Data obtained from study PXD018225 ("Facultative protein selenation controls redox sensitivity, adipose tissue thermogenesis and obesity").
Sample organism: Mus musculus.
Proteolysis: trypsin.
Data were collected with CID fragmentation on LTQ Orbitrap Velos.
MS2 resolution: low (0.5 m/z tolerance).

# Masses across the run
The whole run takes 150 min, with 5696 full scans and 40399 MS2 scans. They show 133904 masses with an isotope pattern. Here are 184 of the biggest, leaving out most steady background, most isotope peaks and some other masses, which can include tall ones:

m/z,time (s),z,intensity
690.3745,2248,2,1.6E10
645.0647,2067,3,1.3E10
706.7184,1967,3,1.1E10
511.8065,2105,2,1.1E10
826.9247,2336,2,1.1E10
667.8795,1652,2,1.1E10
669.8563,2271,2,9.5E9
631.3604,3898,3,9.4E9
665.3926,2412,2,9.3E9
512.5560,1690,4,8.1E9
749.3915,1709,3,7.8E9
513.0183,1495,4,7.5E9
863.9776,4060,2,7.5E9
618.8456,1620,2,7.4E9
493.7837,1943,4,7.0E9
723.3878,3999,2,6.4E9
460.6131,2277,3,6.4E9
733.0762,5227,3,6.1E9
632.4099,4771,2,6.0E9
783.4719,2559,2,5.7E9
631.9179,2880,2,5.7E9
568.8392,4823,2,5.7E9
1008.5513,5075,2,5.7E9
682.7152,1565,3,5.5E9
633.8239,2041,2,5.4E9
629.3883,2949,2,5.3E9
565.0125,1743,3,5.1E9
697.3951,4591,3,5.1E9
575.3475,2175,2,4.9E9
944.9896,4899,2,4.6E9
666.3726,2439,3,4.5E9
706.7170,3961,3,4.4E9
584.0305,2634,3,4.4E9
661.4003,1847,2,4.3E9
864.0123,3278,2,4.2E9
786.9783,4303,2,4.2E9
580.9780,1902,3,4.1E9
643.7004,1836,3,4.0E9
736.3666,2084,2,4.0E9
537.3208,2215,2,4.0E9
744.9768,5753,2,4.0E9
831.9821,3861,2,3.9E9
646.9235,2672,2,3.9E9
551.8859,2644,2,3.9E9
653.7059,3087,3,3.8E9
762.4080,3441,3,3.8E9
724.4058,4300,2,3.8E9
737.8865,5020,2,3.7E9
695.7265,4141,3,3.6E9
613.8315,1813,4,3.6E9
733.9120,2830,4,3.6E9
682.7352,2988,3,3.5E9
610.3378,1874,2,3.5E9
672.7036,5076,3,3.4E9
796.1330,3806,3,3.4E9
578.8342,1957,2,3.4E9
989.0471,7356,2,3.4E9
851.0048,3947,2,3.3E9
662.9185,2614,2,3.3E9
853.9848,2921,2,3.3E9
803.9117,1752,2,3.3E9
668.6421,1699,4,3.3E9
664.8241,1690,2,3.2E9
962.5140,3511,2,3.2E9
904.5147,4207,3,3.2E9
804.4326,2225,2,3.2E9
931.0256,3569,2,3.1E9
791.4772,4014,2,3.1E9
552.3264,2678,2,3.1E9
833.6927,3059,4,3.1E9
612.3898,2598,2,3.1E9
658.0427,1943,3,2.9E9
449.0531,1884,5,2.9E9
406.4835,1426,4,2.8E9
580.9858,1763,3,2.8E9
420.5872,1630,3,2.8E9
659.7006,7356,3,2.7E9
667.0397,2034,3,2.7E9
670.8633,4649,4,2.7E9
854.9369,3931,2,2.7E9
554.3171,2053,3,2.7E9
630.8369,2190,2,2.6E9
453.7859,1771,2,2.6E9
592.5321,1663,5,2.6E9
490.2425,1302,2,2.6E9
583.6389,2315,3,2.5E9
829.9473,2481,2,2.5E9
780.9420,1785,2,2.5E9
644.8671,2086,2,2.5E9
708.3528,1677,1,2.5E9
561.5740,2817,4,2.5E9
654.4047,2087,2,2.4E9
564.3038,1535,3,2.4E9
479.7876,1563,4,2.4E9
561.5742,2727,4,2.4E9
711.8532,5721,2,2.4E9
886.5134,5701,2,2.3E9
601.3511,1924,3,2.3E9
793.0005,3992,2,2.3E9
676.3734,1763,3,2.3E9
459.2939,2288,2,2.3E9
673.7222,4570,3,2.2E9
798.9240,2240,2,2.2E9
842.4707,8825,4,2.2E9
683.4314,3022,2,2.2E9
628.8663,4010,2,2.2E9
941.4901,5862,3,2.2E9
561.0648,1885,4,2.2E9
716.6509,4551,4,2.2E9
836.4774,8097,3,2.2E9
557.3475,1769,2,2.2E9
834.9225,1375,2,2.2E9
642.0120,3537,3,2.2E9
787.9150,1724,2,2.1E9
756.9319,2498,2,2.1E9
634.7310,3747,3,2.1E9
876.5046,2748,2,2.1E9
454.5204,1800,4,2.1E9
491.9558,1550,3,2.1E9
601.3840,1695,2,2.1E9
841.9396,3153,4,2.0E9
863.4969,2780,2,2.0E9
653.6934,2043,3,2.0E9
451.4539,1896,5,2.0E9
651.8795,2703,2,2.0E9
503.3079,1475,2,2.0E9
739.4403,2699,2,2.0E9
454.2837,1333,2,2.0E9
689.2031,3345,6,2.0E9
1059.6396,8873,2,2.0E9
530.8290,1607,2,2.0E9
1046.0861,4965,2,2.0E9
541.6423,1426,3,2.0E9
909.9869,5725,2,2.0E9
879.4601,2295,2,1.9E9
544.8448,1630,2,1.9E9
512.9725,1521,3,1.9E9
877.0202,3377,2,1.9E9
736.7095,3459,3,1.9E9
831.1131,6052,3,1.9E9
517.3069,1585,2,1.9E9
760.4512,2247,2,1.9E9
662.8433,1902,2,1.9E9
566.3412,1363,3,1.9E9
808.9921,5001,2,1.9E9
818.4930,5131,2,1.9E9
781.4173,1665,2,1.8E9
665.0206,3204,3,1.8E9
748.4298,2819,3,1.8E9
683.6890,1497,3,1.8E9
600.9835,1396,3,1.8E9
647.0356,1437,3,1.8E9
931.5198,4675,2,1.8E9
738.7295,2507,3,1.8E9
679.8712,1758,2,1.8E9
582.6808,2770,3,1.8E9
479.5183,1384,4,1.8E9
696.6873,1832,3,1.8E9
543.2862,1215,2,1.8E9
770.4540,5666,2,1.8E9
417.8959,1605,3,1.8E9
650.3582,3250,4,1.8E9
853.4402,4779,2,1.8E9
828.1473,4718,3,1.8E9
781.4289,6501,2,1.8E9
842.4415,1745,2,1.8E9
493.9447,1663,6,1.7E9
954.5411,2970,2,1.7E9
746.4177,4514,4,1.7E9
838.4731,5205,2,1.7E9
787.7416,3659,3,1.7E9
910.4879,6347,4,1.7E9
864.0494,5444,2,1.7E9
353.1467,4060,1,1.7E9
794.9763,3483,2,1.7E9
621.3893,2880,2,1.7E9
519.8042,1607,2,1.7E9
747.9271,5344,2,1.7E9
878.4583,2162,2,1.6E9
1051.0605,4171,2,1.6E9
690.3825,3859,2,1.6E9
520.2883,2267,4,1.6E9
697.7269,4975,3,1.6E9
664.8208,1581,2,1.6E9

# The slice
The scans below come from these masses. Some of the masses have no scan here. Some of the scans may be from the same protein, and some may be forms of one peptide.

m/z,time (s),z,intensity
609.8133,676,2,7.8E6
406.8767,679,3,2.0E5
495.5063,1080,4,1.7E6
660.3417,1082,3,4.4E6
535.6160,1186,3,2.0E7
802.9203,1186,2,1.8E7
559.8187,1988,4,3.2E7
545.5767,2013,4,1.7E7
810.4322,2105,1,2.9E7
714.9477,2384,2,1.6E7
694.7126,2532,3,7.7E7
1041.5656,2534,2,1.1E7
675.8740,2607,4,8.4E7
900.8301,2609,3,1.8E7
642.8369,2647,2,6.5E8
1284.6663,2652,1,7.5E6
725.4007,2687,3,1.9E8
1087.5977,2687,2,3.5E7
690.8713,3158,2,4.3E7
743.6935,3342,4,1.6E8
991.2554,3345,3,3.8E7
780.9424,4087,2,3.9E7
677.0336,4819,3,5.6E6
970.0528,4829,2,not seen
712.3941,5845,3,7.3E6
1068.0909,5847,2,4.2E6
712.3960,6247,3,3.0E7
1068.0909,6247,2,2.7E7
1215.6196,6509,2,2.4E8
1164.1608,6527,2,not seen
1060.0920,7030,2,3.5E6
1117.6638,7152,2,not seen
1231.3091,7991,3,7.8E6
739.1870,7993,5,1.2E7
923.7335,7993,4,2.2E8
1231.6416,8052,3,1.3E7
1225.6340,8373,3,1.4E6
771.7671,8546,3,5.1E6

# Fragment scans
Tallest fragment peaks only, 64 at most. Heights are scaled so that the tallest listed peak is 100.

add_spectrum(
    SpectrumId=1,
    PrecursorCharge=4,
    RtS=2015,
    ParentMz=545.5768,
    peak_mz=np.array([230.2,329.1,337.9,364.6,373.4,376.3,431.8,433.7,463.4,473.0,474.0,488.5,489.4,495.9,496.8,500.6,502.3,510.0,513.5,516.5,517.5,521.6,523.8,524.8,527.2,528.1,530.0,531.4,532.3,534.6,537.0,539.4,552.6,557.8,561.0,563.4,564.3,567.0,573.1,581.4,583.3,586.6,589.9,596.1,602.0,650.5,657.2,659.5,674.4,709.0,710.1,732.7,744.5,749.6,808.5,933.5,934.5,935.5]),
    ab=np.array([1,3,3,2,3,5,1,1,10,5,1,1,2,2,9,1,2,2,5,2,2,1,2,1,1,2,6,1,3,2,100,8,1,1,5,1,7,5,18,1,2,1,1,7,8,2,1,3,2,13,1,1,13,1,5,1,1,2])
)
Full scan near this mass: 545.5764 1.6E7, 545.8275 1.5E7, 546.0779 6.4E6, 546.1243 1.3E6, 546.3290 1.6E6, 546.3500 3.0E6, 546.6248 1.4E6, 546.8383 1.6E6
Assignments: y1+ at 376.3, y2+ at 463.4, y3+ at 564.3, b3+ at 513.5, b12++ at 709.0, b13++ at 744.5, b13+++ at 496.8, b14++ at 808.5, b15+++ at 573.1, b16+++ at 602.0
Shortlist:
#1 (tmt)-ALVVHIHGGGFVAQTSK(tmt) (0.99)

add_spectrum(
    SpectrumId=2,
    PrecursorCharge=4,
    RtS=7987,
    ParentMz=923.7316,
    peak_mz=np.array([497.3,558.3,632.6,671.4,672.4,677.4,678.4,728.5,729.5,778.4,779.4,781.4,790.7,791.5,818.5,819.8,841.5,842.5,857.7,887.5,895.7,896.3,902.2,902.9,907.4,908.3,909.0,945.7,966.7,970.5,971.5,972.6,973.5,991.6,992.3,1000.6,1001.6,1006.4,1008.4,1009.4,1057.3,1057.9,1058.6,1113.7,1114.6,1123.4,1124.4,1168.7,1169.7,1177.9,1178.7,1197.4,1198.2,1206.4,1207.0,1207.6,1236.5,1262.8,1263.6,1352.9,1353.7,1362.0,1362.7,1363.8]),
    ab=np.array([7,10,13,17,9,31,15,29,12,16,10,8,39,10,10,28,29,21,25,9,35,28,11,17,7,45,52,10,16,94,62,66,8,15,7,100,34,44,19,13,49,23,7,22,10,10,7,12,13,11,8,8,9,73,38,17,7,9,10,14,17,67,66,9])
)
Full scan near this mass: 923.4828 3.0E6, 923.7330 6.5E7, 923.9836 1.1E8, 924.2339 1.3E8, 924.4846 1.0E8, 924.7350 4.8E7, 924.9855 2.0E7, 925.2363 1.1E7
Assignments: y6+ at 677.4, y7+ at 778.4, y8+ at 907.4, y9+ at 1008.4, y10+ at 1123.4, y11+ at 1236.5, y14++ at 818.5, y18++ at 1000.6, y19++ at 1057.3, y20++ at 1113.7, y21++ at 1177.9, y22++ at 1206.4, y23++ at 1262.8, y25++ at 1362.0, y25+++ at 908.3, b3+ at 558.3, b4+ at 671.4, b5+ at 728.5, b6+ at 841.5, b7+ at 970.5, b23+++ at 895.7, b10-H2O+ at 1263.6, b9+ or y21-H2O++ at 1168.7, b4+ 13C at 672.4, y6+ 13C at 678.4, b5+ 13C at 729.5, y7+ 13C at 779.4, b7+ 13C at 971.5, y9+ 13C at 1009.4, y10+ 13C at 1124.4
Shortlist:
#1 (tmt)-EQALGLEPTLGQLLGVAHHFDLDTETPANGYR (0.99)

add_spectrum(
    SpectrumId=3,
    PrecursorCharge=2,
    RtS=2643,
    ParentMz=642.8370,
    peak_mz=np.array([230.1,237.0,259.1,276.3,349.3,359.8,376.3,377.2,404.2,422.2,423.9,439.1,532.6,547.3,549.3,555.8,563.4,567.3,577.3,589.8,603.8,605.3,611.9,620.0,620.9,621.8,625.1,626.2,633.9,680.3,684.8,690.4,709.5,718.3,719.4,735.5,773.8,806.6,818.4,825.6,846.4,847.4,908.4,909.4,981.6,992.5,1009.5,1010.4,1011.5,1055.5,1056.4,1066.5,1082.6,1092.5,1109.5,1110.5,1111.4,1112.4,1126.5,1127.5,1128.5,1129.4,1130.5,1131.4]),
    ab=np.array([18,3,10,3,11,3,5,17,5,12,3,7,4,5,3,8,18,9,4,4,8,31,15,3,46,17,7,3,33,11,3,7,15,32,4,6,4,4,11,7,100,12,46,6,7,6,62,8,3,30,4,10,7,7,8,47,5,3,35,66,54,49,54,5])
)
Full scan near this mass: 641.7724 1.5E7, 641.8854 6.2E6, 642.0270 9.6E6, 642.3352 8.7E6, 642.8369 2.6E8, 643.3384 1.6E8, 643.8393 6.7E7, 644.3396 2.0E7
Assignments: y2+ at 276.3, y3+ at 439.1, y4+ at 567.3, y5+ at 680.3, y6+ at 908.4, b1+ at 377.2, b2+ at 605.3, b3+ at 718.3, b4+ at 846.4, b5+ at 1009.5, b6+ at 1110.5, y2-NH3+ at 259.1, y3-NH3+ at 422.2, y4-H2O+ at 549.3, b5-NH3+ at 992.5, b6-H2O+ at 1092.5, a1+ at 349.3, a2+ at 577.3, a3+ at 690.4, a4+ at 818.4, a5+ at 981.6, a6+ at 1082.6, precursor-H2O++ at 633.9, b3+ 13C at 719.4, b4+ 13C at 847.4, y6+ 13C at 909.4, b5+ 13C at 1010.4, b6+ 13C at 1111.4
Shortlist:
#1 (tmt)-FC(nem)LQYTR (0.99)

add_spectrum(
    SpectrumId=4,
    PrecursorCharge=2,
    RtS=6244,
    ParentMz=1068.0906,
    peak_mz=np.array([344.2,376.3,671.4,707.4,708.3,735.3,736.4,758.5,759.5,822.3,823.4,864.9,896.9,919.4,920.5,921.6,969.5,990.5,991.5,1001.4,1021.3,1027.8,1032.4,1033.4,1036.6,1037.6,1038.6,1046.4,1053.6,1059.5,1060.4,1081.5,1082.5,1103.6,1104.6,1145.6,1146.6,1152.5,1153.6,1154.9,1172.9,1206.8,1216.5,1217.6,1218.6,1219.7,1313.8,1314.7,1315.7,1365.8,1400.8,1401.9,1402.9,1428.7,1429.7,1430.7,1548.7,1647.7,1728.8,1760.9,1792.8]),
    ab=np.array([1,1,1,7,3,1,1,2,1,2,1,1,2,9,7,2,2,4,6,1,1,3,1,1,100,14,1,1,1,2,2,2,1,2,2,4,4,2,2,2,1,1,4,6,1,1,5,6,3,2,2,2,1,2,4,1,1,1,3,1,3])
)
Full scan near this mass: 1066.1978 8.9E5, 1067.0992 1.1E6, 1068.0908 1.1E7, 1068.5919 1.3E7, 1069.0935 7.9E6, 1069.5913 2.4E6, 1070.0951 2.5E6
Assignments: y4+ at 707.4, y7+ at 990.5, y8+ at 1103.6, y11+ at 1400.8, b8+ at 1145.6, b9+ at 1216.5, b11+ at 1428.7, b6+ or y6+ at 919.4, y4+ 13C at 708.3, y8+ 13C at 1104.6
Shortlist:
#1 (tmt)-NPFM(ox)SPLLAPDSMLK(tmt) (0.90)

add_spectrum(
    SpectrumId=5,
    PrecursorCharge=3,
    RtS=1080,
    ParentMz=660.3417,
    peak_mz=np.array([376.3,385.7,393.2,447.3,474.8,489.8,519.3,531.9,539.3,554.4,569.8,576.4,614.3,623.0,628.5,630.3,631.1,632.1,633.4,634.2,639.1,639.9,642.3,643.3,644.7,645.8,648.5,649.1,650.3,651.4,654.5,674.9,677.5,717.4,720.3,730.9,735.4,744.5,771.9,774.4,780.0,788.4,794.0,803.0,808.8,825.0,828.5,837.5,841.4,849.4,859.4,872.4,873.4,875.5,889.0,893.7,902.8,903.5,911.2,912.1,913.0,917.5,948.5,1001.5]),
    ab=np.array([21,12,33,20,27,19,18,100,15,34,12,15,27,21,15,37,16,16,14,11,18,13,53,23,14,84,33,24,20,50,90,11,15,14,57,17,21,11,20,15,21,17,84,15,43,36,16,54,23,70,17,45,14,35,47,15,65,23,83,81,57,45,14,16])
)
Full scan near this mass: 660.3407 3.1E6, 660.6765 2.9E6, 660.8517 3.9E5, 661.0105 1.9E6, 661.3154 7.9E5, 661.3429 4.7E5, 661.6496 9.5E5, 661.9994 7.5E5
Assignments: y3+ at 393.2, y6+ at 720.3, y9++ at 531.9, y11++ at 632.1, y13++ at 730.9, y14++ at 774.4, y15++ at 825.0, b3+ at 519.3, b5+ at 717.4, b6+ at 788.4, b7+ at 917.5, b10++ at 630.3, b13++ at 794.0, b14++ at 837.5, b15++ at 902.8, y7-NH3+ at 859.4, precursor-H2O+++ at 654.5
Shortlist:
#1 (tmt)-TTSPTAESVRPTESMR (0.99)

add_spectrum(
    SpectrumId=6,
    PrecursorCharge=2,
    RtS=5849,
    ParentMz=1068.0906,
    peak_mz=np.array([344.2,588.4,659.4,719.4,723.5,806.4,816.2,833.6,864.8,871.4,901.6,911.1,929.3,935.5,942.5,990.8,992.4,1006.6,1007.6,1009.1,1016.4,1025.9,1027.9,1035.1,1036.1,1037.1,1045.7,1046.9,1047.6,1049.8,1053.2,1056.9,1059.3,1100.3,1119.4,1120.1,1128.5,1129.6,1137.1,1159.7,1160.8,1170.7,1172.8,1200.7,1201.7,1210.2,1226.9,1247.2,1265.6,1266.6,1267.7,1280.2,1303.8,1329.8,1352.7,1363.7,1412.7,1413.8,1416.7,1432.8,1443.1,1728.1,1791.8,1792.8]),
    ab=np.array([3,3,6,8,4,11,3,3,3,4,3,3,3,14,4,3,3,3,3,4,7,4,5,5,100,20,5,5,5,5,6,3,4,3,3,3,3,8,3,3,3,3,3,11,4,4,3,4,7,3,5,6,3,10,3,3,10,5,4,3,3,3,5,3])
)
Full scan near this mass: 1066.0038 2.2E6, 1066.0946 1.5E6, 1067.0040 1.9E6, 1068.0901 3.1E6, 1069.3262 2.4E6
Assignments: y4+ at 723.5, y6+ at 935.5, y7+ at 1006.6, y10+ at 1329.8, b1+ at 344.2, b3+ at 588.4, b4+ at 719.4, b5+ at 806.4, b8+ at 1129.6, b9+ at 1200.7, b11+ at 1412.7, a9+ at 1172.8, b9+ 13C at 1201.7, b11+ 13C at 1413.8
Shortlist:
#1 (tmt)-NPFMSPLLAPDSM(ox)LK(tmt) (0.99)

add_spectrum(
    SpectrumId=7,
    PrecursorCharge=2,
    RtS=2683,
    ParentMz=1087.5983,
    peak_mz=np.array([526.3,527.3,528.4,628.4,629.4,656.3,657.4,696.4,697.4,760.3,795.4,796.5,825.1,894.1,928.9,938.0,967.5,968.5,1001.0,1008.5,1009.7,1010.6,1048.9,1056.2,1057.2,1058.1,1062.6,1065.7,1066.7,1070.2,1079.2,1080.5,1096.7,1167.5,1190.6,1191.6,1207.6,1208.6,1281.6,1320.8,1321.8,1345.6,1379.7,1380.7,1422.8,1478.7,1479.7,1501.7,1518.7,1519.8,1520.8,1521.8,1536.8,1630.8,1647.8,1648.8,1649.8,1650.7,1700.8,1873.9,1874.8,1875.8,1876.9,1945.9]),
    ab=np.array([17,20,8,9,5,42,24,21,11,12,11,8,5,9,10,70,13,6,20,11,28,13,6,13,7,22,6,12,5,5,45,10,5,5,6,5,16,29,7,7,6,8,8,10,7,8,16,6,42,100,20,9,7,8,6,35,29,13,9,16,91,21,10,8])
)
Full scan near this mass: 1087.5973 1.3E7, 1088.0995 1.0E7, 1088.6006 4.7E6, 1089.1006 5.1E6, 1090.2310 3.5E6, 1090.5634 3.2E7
Assignments: y4+ at 526.3, y6+ at 696.4, y7+ at 795.4, y9+ at 1008.5, y11+ at 1207.6, y12+ at 1320.8, y14+ at 1518.7, y15+ at 1647.8, y17+ at 1873.9, y17++ at 938.0, b3+ at 527.3, b4+ at 656.3, b7+ at 967.5, b11+ at 1379.7, b12+ at 1478.7, b14+ at 1648.8, y10-NH3+ at 1062.6, y11-NH3+ at 1190.6, y14-NH3+ at 1501.7, b14-H2O+ or y15-NH3+ at 1630.8, b3+ 13C at 528.4, y6+ 13C at 697.4, b7+ 13C at 968.5, y11-NH3+ 13C at 1191.6, y12+ 13C at 1321.8, b14+ 13C at 1649.8
Shortlist:
#1 (tmt)-APEEPTIQANVVGIHVDR (0.99)

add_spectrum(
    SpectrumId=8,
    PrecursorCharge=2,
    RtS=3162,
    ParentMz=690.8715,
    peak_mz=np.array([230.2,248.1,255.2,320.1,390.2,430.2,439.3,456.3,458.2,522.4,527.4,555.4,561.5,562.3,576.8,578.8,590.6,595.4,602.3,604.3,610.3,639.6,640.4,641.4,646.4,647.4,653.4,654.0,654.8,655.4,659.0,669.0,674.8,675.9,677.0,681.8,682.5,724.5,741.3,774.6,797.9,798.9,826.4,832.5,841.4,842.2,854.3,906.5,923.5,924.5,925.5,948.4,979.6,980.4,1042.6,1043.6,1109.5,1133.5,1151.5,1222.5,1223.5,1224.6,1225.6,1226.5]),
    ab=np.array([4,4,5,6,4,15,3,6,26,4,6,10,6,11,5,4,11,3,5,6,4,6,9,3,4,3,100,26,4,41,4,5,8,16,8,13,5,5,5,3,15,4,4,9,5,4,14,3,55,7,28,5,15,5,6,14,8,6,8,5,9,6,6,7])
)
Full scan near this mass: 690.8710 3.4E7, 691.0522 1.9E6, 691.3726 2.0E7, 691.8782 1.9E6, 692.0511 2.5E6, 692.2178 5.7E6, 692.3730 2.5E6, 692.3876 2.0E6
Assignments: y4+ at 456.3, y6+ at 640.4, y8+ at 923.5, b1+ at 458.2, b2+ at 555.4, b3+ at 741.3, b4+ at 854.3, b5+ at 925.5, b7+ at 1109.5, y4-NH3+ at 439.3, y8-NH3+ at 906.5, a1+ at 430.2, precursor-H2O++ at 681.8, y6+ 13C at 641.4, y8+ 13C at 924.5
Shortlist:
#1 (tmt)-C(nem)PWLAPSPR (0.99)

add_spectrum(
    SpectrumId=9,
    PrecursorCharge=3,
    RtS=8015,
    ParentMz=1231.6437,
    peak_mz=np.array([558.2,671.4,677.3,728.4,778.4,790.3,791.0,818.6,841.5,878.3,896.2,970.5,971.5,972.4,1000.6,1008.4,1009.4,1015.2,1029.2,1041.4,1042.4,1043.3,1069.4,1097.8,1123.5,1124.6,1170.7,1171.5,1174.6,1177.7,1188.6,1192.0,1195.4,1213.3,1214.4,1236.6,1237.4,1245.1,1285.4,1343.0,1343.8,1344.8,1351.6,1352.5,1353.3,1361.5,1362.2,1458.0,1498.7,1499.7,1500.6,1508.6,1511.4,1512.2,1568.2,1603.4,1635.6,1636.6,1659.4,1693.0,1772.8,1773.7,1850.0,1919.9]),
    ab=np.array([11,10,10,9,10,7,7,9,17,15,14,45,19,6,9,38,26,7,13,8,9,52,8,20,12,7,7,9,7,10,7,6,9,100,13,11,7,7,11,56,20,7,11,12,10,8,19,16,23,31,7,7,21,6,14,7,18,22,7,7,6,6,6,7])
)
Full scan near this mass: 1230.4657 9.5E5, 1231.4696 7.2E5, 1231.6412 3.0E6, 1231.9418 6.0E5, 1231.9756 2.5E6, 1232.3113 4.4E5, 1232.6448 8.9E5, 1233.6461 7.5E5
Assignments: y6+ at 677.3, y7+ at 778.4, y9+ at 1008.4, y10+ at 1123.5, y11+ at 1236.6, y12+ at 1351.6, y13+ at 1498.7, y14+ at 1635.6, y14++ at 818.6, y15+ at 1772.8, y18++ at 1000.6, y21++ at 1177.7, y25++ at 1361.5, y28++ at 1511.4, y29++ at 1568.2, y30++ at 1603.4, y30+++ at 1069.4, b3+ at 558.2, b4+ at 671.4, b5+ at 728.4, b6+ at 841.5, b7+ at 970.5, b14+ at 1693.0, b18++ at 1029.2, b19++ at 1097.8, b20++ at 1171.5, b22++ at 1285.4, b23++ at 1343.0, b25++ at 1458.0, b26++ at 1508.6, b26-H2O++ or b26-NH3++ at 1499.7, b7+ 13C at 971.5, y9+ 13C at 1009.4, y10+ 13C at 1124.6, y11+ 13C at 1237.4, y14+ 13C at 1636.6, y15+ 13C at 1773.7
Shortlist:
#1 (tmt)-EQALGLEPTLGQLLGVAHHFDLDTETPANGYR picked at isotope +1 (0.99)

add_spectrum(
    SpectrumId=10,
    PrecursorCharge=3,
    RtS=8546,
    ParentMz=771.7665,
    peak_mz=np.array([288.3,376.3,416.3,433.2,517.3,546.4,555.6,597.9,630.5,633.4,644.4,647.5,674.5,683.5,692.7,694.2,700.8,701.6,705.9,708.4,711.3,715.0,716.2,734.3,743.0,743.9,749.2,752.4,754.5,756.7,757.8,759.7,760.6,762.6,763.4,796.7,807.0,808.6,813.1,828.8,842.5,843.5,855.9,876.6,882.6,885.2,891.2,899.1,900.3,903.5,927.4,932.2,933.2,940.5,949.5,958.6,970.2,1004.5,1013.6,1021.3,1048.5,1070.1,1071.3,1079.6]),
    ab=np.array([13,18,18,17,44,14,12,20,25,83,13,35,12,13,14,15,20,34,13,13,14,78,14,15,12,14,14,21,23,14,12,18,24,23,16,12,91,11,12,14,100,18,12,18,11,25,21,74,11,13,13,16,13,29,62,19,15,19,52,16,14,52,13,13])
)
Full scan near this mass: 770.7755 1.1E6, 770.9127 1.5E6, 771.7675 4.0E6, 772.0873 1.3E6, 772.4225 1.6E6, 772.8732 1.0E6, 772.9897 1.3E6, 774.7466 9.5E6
Assignments: y2+ at 288.3, y3+ at 416.3, y4+ at 517.3, y5+ at 630.5, y6+ at 701.6, b5+ at 752.4, b9++ at 597.9, b10++ at 633.4, b11++ at 715.0, b13++ at 807.0, b14++ at 842.5, b15++ at 899.1, b16++ at 949.5, b17++ at 1013.6, b18++ at 1070.1, y6-H2O+ at 683.5, y7-H2O+ at 754.5, b12-H2O++ at 762.6
Shortlist:
#1 (tmt)-ASHNLAELEAYLAALTQLR (0.99)

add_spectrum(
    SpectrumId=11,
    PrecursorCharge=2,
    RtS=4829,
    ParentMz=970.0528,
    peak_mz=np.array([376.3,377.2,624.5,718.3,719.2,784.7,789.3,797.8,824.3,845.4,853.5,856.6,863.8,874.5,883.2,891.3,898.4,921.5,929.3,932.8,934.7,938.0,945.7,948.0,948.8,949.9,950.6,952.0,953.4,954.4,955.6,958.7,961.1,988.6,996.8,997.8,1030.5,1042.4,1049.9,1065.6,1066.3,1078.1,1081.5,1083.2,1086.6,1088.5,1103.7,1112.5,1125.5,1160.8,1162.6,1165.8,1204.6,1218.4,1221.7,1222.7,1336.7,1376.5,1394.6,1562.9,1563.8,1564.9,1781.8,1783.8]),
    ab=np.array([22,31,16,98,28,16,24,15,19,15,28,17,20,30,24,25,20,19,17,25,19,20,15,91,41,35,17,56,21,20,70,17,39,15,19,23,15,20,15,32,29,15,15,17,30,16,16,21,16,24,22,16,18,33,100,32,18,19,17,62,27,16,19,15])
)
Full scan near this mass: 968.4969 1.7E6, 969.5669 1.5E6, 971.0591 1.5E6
Assignments: y1+ at 376.3, y3+ at 624.5, y5+ at 853.5, y7+ at 1065.6, y9+ at 1221.7, y10+ at 1336.7, y12+ at 1562.9, b1+ at 377.2, b4+ at 718.3, b6+ at 874.5, b8+ at 1086.6, b12+ at 1563.8, precursor-H2O++ at 961.1, b4+ 13C at 719.2, y9+ 13C at 1222.7, b12+ 13C at 1564.9
Shortlist:
#1 (tmt)-FPEDGVVITQTFK(tmt) (0.99)

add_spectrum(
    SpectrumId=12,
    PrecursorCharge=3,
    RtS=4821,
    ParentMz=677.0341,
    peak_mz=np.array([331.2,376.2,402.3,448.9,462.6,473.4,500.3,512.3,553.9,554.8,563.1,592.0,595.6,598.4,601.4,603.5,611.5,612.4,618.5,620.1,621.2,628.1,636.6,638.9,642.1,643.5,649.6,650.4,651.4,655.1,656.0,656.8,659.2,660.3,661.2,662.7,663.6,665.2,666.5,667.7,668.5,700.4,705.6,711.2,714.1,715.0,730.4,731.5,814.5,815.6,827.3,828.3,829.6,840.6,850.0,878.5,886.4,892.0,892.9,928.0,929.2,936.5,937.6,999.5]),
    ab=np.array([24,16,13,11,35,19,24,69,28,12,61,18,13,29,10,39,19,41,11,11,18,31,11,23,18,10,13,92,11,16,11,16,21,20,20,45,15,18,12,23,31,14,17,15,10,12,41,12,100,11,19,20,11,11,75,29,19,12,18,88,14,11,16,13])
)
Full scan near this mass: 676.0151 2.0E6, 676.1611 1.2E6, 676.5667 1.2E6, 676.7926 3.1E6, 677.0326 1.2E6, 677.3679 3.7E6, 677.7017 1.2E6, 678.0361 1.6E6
Assignments: y3+ at 331.2, y4+ at 402.3, y5+ at 473.4, y6+ at 601.4, y7+ at 730.4, b4+ at 700.4, b6+ at 886.4, b7+ at 999.5, b10++ at 650.4, b11++ at 715.0, b13++ at 814.5, b14++ at 850.0, b15++ at 878.5, b16++ at 928.0, y7+ 13C at 731.5
Shortlist:
#1 (tmt)-EEVLGELSNVEQAAGVR (0.99)

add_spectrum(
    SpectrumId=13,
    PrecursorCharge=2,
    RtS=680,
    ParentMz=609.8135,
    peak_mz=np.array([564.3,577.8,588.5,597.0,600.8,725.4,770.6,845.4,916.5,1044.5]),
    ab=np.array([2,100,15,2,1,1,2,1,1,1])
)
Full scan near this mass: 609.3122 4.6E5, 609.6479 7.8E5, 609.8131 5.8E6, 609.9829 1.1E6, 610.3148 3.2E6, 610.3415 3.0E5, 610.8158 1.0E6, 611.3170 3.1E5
Assignments: b5+ at 845.4, b6+ at 916.5
Shortlist:
#1 (tmt)-AM(ox)AYYAQR (0.90)

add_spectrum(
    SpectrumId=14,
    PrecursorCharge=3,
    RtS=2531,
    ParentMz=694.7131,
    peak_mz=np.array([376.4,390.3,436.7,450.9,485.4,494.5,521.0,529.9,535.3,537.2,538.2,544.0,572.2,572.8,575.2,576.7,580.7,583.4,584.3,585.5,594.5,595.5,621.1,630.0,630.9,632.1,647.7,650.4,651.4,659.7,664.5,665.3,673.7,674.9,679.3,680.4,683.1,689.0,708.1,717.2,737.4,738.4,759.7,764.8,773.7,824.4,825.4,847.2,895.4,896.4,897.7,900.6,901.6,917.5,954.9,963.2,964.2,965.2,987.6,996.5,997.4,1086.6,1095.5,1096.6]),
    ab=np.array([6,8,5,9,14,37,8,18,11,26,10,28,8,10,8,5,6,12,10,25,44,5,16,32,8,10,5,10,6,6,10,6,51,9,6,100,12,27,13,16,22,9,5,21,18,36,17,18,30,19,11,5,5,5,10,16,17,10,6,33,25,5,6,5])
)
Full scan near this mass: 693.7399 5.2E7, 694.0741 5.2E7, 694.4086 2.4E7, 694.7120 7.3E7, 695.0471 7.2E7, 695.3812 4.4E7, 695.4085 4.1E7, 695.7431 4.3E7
Assignments: y4+ at 390.3, y5+ at 537.2, y6+ at 650.4, y7+ at 737.4, y8+ at 824.4, y9+ at 895.4, y10+ at 996.5, y11+ at 1095.5, b6+ at 900.6, b6++ at 450.9, b7+ at 987.6, b7++ at 494.5, b8+ at 1086.6, b8++ at 544.0, b9++ at 594.5, b10++ at 630.0, b11++ at 673.7, b12++ at 717.2, b13++ at 773.7, b14++ at 847.2, b15++ at 897.7, b9-H2O++ at 585.5, b11-H2O++ at 664.5, precursor-H2O+++ at 689.0, y5+ 13C at 538.2, y7+ 13C at 738.4, y8+ 13C at 825.4, y9+ 13C at 896.4, y10+ 13C at 997.4, y11+ 13C at 1096.6
Shortlist:
#1 (tmt)-RNETGLSVTASSLFTGGR (0.99)

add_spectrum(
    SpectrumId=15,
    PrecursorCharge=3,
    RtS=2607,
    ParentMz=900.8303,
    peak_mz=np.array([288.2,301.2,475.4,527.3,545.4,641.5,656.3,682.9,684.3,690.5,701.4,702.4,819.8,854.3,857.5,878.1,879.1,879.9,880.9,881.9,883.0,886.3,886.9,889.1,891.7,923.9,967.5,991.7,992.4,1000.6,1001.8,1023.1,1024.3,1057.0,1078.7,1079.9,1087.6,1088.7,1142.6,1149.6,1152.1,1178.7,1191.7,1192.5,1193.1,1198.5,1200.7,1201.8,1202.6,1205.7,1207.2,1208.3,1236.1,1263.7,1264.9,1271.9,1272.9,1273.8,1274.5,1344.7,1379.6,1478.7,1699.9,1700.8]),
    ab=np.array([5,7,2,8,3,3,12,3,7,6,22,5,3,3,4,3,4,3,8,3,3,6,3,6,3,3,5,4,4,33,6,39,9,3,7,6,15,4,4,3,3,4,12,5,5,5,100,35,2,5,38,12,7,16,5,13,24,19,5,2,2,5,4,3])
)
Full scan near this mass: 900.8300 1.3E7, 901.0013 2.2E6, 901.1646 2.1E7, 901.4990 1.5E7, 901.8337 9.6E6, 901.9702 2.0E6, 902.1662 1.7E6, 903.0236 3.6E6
Against scan 7, the neutral mass is about 526.29 Da heavier. The peaks in common include that scan's b4+, b7+, b11+ and b12+. Shifted by that mass, divided by the ion's charge: that scan's y17++ to 1200.7 (y21++ here).
Assignments: y2+ at 288.2, y4+ at 545.4, y5+ at 701.4, y16++ at 923.9, y18++ at 1023.1, y19++ at 1087.6, y20++ at 1152.1, y21++ at 1200.7, b1+ at 301.2, b4+ at 656.3, b6+ at 854.3, b7+ at 967.5, b11+ at 1379.6, b11++ at 690.5, b12+ at 1478.7, b17++ at 1000.6, b19++ at 1142.6, b20++ at 1207.2, y5-NH3+ at 684.3, y21-H2O++ at 1191.7, b9-NH3+ at 1149.6, b3+ or y4-H2O+ at 527.3, b21++ or b10-NH3+ at 1263.7, y5+ 13C at 702.4
Shortlist:
#1 (tmt)-APEEPTIQANVVGIHVDRQELR (0.99)

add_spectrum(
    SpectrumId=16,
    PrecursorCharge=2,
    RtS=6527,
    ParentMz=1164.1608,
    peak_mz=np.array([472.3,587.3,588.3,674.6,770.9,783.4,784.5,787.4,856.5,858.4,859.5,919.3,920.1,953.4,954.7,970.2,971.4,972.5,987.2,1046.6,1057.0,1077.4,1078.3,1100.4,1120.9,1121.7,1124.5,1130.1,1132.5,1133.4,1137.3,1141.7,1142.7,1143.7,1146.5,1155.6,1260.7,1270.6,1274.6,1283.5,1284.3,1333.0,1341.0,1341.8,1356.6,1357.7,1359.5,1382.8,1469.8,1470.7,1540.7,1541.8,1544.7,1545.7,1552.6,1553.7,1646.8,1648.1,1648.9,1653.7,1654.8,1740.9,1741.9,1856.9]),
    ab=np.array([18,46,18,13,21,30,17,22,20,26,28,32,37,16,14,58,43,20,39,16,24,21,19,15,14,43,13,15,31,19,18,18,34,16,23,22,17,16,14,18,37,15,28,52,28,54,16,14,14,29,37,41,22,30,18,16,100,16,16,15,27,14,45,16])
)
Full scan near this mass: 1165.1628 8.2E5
Assignments: y7+ at 783.4, y11+ at 1141.7, y14+ at 1469.8, y15+ at 1540.7, y15++ at 770.9, y16+ at 1653.7, y17+ at 1740.9, b3+ at 587.3, b5+ at 787.4, b6+ at 858.4, b13+ at 1544.7, y11-NH3+ at 1124.5, y4+ or b2+ at 472.3, y9+ or b7-H2O+ at 953.4, y13+ or b11-H2O+ at 1356.6, b3+ 13C at 588.3, y7+ 13C at 784.5, y15+ 13C at 1541.8
Shortlist:
#1 (tmt)-ELDSLALSQSTGLPTLSLPR (0.90)

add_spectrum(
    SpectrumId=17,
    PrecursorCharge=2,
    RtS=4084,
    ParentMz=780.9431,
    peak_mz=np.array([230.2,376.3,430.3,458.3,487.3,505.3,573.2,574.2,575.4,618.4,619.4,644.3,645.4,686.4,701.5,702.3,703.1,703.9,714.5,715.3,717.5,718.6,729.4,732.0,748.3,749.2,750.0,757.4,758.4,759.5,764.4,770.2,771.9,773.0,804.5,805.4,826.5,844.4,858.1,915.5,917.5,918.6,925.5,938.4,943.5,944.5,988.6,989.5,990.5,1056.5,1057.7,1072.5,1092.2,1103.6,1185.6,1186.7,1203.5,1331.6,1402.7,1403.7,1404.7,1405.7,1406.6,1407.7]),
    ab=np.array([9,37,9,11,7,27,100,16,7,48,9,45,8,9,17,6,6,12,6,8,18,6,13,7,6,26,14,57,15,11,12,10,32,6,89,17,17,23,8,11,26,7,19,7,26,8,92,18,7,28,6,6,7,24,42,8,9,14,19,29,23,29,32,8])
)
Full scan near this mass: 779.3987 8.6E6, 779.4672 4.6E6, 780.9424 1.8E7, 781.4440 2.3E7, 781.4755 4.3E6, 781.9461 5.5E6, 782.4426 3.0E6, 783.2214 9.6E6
Assignments: y1+ at 376.3, y2+ at 505.3, y3+ at 618.4, y4+ at 717.5, y5+ at 804.5, y6+ at 917.5, y7+ at 988.6, y8+ at 1103.6, b1+ at 458.3, b2+ at 573.2, b3+ at 644.3, b4+ at 757.4, b5+ at 844.4, b6+ at 943.5, b7+ at 1056.5, b8+ at 1185.6, y2-H2O+ at 487.3, b6-H2O+ at 925.5, a1+ at 430.3, a4+ at 729.4, a6+ at 915.5, precursor-H2O++ at 771.9, b2+ 13C at 574.2, y3+ 13C at 619.4, b3+ 13C at 645.4, y4+ 13C at 718.6, b4+ 13C at 758.4, y5+ 13C at 805.4, y6+ 13C at 918.6, b6+ 13C at 944.5, y7+ 13C at 989.5, b7+ 13C at 1057.7, b8+ 13C at 1186.7
Shortlist:
#1 (tmt)-C(nem)DAISVLEK(tmt) (0.99)

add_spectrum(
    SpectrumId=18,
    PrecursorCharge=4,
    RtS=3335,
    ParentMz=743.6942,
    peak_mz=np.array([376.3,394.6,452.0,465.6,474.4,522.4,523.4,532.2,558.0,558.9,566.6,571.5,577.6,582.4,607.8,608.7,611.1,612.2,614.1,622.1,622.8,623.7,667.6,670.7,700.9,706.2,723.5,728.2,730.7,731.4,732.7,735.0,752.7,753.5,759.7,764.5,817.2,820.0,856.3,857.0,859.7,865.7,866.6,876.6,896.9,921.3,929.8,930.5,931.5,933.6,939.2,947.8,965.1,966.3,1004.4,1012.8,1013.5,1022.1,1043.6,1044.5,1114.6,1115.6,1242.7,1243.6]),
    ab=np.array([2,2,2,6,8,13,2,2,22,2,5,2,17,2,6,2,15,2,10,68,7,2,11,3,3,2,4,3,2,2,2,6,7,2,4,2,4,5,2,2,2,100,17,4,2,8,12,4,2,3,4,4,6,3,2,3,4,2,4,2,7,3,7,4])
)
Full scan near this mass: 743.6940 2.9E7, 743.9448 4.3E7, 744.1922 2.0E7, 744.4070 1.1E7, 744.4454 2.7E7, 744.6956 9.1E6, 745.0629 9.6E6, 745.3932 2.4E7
Assignments: y1+ at 376.3, y4+ at 947.8, y4++ at 474.4, y6++ at 582.4, y7++ at 611.1, y8++ at 667.6, y11++ at 817.2, y12++ at 865.7, y12+++ at 577.6, y13++ at 929.8, y14++ at 965.1, b7+ at 930.5, b8+ at 1043.6, b8++ at 522.4, b9+ at 1114.6, b9++ at 558.0, b10+ at 1242.7, b10++ at 622.1, b11++ at 670.7, b12++ at 735.0, b14++ at 820.0, b15++ at 876.6, y13-H2O+++ at 614.1, b7+ 13C at 931.5, b8+ 13C at 1044.5, b9+ 13C at 1115.6, b10+ 13C at 1243.6
Shortlist:
#1 (tmt)-RSVSEAALAQPEGLLGTDTLK(tmt)K(tmt) (0.99)

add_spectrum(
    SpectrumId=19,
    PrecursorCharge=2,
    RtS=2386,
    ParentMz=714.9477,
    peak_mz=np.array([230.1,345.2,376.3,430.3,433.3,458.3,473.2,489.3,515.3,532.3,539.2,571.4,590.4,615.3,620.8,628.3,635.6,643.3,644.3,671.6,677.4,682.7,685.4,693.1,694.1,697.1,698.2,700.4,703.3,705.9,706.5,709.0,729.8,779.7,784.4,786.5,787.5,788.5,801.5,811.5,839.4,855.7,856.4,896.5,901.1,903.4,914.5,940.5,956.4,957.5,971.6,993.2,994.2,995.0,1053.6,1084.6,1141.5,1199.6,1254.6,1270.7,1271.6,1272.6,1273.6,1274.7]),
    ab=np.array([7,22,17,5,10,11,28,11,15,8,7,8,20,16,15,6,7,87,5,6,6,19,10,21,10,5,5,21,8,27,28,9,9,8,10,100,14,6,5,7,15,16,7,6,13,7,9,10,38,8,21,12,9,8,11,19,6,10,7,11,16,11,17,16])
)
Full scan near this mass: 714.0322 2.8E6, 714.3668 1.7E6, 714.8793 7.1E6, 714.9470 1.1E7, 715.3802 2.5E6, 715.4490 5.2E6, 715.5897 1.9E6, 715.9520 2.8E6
Assignments: y1+ at 376.3, y2+ at 489.3, y3+ at 590.4, y5+ at 786.5, y6+ at 914.5, y7+ at 971.6, y8+ at 1084.6, b1+ at 345.2, b2+ at 458.3, b3+ at 515.3, b4+ at 643.3, b6+ at 839.4, b7+ at 940.5, b8+ at 1053.6, y4-H2O+ at 671.6, y6-H2O+ at 896.5, a2+ at 430.3, a4+ at 615.3, a6+ at 811.5, precursor-H2O++ at 705.9, b4+ 13C at 644.3, y5+ 13C at 787.5
Shortlist:
#1 (tmt)-DLGQPVTLK(tmt) (0.99)

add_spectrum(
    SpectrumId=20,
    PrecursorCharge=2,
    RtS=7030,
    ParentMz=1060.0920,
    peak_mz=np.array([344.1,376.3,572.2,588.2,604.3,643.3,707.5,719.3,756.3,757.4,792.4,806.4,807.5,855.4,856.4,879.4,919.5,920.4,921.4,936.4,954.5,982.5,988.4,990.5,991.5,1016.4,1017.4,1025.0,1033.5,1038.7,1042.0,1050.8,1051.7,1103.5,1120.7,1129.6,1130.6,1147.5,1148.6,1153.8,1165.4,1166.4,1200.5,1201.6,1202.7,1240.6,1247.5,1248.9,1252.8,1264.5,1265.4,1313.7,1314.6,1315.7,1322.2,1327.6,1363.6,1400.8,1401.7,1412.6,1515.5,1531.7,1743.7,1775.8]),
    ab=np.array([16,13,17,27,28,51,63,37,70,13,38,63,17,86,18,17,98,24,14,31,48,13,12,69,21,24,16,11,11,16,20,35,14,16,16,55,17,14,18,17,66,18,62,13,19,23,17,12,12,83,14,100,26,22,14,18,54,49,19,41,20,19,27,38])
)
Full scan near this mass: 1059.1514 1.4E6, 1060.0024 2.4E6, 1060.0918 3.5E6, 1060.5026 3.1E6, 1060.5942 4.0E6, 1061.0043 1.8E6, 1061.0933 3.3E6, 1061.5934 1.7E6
Compared with scan 4, the neutral mass is about 16.00 Da lighter. Recurring here: that scan's y4+, y7+, y8+ and y11+. Shifted by that mass: scan 4's b8+ to 1129.6, b9+ to 1200.5, b11+ to 1412.6.
Assignments: y1+ at 376.3, y4+ at 707.5, y6+ at 919.5, y7+ at 990.5, y8+ at 1103.5, y10+ at 1313.7, y11+ at 1400.8, y12+ at 1531.7, y14+ at 1775.8, b1+ at 344.1, b3+ at 588.2, b4+ at 719.3, b5+ at 806.4, b7+ at 1016.4, b8+ at 1129.6, b9+ at 1200.5, b11+ at 1412.6, y14-H2O++ at 879.4, precursor-H2O++ at 1050.8, b5+ 13C at 807.5, y6+ 13C at 920.4, y7+ 13C at 991.5, b7+ 13C at 1017.4, b8+ 13C at 1130.6, b9+ 13C at 1201.6, y10+ 13C at 1314.6, y11+ 13C at 1401.7
Shortlist:
#1 (tmt)-NPFMSPLLAPDSMLK(tmt) (0.99)

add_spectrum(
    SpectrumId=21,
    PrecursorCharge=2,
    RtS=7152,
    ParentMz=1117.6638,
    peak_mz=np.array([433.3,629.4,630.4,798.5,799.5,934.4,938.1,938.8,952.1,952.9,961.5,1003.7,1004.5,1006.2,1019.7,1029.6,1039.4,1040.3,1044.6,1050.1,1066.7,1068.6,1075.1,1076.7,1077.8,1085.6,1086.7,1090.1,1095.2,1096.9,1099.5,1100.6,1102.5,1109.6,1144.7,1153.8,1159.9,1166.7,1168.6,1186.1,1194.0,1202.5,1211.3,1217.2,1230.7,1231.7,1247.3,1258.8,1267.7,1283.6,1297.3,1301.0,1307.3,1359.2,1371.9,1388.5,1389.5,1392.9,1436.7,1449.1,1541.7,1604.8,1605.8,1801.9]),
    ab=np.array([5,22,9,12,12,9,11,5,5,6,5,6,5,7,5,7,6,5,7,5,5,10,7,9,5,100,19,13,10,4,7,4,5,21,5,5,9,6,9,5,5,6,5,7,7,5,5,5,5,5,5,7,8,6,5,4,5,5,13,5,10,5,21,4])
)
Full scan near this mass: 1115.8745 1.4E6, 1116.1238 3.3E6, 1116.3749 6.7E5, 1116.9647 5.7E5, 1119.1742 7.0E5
Assignments: y2+ at 433.3, y4+ at 629.4, y6+ at 799.5, y8+ at 1003.7, y9+ at 1166.7, b6+ at 798.5, b10+ at 1230.7, b14+ at 1604.8, y4+ 13C at 630.4, b10+ 13C at 1231.7
Shortlist:
#1 (tmt)-ILGLGDLGVYGM(ox)GIPVGK(tmt) picked at isotope +1 (0.75)
#2 another sequence or form (0.25)

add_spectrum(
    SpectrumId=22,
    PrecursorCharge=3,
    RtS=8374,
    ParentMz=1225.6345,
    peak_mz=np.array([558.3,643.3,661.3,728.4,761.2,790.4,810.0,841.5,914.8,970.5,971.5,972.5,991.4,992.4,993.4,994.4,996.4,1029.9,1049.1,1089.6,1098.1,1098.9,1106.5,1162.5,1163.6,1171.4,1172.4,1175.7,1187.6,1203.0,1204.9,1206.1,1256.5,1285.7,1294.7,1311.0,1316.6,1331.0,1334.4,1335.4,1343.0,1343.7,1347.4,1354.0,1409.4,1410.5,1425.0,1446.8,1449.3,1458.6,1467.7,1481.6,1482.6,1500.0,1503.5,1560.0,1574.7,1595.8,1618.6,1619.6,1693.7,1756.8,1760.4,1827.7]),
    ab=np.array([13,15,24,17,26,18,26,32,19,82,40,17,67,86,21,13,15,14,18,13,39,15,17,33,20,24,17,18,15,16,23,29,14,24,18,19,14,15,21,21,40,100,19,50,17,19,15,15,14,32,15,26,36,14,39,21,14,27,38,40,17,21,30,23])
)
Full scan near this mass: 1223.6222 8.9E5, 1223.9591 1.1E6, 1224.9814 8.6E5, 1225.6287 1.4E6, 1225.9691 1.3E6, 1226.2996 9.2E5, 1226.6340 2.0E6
Assignments: y9+ at 991.4, y10+ at 1106.5, y13+ at 1481.6, y14+ at 1618.6, y14++ at 810.0, y18++ at 992.4, b3+ at 558.3, b5+ at 728.4, b6+ at 841.5, b7+ at 970.5, b20++ at 1171.4, b22++ at 1285.7, b23++ at 1343.0, y6-NH3+ at 643.3, y12-H2O+ at 1316.6, y12+ or b23-NH3++ at 1334.4, b7+ 13C at 971.5, y14+ 13C at 1619.6
Shortlist:
#1 (tmt)-EQALGLEPTLGQLLGVAHHFDLDTETPAN(-nh3)GYR (0.35)
#2 another sequence or form (0.65)

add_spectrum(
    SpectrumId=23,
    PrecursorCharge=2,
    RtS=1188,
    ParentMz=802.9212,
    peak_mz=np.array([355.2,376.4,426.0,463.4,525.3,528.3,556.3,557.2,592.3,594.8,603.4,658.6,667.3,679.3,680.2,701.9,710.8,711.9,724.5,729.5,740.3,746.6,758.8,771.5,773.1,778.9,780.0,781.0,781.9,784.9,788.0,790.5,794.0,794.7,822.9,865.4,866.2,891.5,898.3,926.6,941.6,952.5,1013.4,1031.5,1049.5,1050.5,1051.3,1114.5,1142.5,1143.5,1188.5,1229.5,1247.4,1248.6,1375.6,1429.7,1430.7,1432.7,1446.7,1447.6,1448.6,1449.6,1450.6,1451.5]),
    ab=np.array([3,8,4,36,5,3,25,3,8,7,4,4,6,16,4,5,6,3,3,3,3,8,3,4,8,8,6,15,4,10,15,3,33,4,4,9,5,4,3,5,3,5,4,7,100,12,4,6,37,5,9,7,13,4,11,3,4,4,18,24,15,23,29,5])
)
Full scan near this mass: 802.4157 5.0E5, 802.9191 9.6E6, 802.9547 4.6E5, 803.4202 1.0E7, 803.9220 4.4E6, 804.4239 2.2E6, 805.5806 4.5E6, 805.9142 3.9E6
Assignments: y1+ at 376.4, y2+ at 463.4, y3+ at 592.3, y4+ at 679.3, y5+ at 865.4, y6+ at 952.5, y7+ at 1049.5, y7++ at 525.3, y8++ at 603.4, y9++ at 667.3, y10++ at 710.8, b5+ at 556.3, b7+ at 740.3, b8+ at 926.6, b9+ at 1013.4, b10+ at 1142.5, b11+ at 1229.5, y7-H2O+ at 1031.5, a5+ at 528.3, a10+ at 1114.5, precursor-H2O++ at 794.0, b5+ 13C at 557.2, y4+ 13C at 680.2, y7+ 13C at 1050.5, b10+ 13C at 1143.5
Shortlist:
#1 (ac)-AASQRPSWSESK(tmt) (0.99)

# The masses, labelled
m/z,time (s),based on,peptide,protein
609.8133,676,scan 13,(tmt)-AM(ox)AYYAQR,Lipe
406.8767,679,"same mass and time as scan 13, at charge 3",(tmt)-AM(ox)AYYAQR,Lipe
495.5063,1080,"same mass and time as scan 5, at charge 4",(tmt)-TTSPTAESVRPTESMR,Lipe
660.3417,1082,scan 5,(tmt)-TTSPTAESVRPTESMR,Lipe
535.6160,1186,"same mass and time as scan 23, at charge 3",(ac)-AASQRPSWSESK(tmt),Tmem126b
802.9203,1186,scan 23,(ac)-AASQRPSWSESK(tmt),Tmem126b
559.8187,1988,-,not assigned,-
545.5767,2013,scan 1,(tmt)-ALVVHIHGGGFVAQTSK(tmt),Lipe
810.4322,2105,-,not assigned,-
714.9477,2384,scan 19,(tmt)-DLGQPVTLK(tmt),Lipe
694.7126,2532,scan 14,(tmt)-RNETGLSVTASSLFTGGR,Lipe
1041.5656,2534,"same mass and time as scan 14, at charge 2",(tmt)-RNETGLSVTASSLFTGGR,Lipe
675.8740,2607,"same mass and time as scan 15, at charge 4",(tmt)-APEEPTIQANVVGIHVDRQELR,Mcam
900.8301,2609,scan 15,(tmt)-APEEPTIQANVVGIHVDRQELR,Mcam
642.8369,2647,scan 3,(tmt)-FC(nem)LQYTR,Eif3a
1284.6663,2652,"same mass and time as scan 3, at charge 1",(tmt)-FC(nem)LQYTR,Eif3a
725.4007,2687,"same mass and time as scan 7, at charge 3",(tmt)-APEEPTIQANVVGIHVDR,Mcam
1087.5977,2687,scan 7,(tmt)-APEEPTIQANVVGIHVDR,Mcam
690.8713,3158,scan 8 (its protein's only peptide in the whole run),(tmt)-C(nem)PWLAPSPR,Hsdl1 (rests on one peptide)
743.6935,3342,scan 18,(tmt)-RSVSEAALAQPEGLLGTDTLK(tmt)K(tmt),Lipe
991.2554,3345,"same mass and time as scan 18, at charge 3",(tmt)-RSVSEAALAQPEGLLGTDTLK(tmt)K(tmt),Lipe
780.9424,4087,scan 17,(tmt)-C(nem)DAISVLEK(tmt),Dync1li1
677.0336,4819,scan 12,(tmt)-EEVLGELSNVEQAAGVR,Twnk
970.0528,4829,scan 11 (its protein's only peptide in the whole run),(tmt)-FPEDGVVITQTFK(tmt),Mbtps1 (rests on one peptide)
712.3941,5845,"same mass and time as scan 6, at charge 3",(tmt)-NPFMSPLLAPDSM(ox)LK(tmt),Lipe
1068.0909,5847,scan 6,(tmt)-NPFMSPLLAPDSM(ox)LK(tmt),Lipe
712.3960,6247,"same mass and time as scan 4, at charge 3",(tmt)-NPFM(ox)SPLLAPDSMLK(tmt),Lipe
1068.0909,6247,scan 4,(tmt)-NPFM(ox)SPLLAPDSMLK(tmt),Lipe
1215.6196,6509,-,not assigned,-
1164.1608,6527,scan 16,(tmt)-ELDSLALSQSTGLPTLSLPR,Twnk
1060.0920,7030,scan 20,(tmt)-NPFMSPLLAPDSMLK(tmt),Lipe
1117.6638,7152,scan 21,(tmt)-ILGLGDLGVYGM(ox)GIPVGK(tmt) picked at isotope +1 (uncertain),"Me2, if the peptide is right"
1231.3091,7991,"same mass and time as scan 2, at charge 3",(tmt)-EQALGLEPTLGQLLGVAHHFDLDTETPANGYR,Lipe
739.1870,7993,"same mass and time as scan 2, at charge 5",(tmt)-EQALGLEPTLGQLLGVAHHFDLDTETPANGYR,Lipe
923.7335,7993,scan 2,(tmt)-EQALGLEPTLGQLLGVAHHFDLDTETPANGYR,Lipe
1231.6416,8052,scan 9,(tmt)-EQALGLEPTLGQLLGVAHHFDLDTETPANGYR picked at isotope +1,Lipe
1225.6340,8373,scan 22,(tmt)-EQALGLEPTLGQLLGVAHHFDLDTETPAN(-nh3)GYR (only a guess),"Lipe, if the peptide is right"
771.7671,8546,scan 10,(tmt)-ASHNLAELEAYLAALTQLR,Lipe

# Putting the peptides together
- Scans 1, 2, 4, 5, 6, 9, 10, 13, 14, 18, 19 and 20: 9 peptides of Hormone-sensitive lipase (Lipe, P54310). These scans cover residues 42-73, 104-130, 197-214, 343-359, 540-577, 667-681 and 709-717 of its 759 residues. Scan 22 may belong here too.
- Scans 7 and 15: 2 peptides of Cell surface glycoprotein MUC18 (Mcam, Q8R2Y2). These scans cover residues 137-158 of its 648 residues.
- Scans 12 and 16: 2 peptides of Twinkle mtDNA helicase (Twnk, Q8CIW5). These scans cover residues 267-286 and 376-392 of its 685 residues.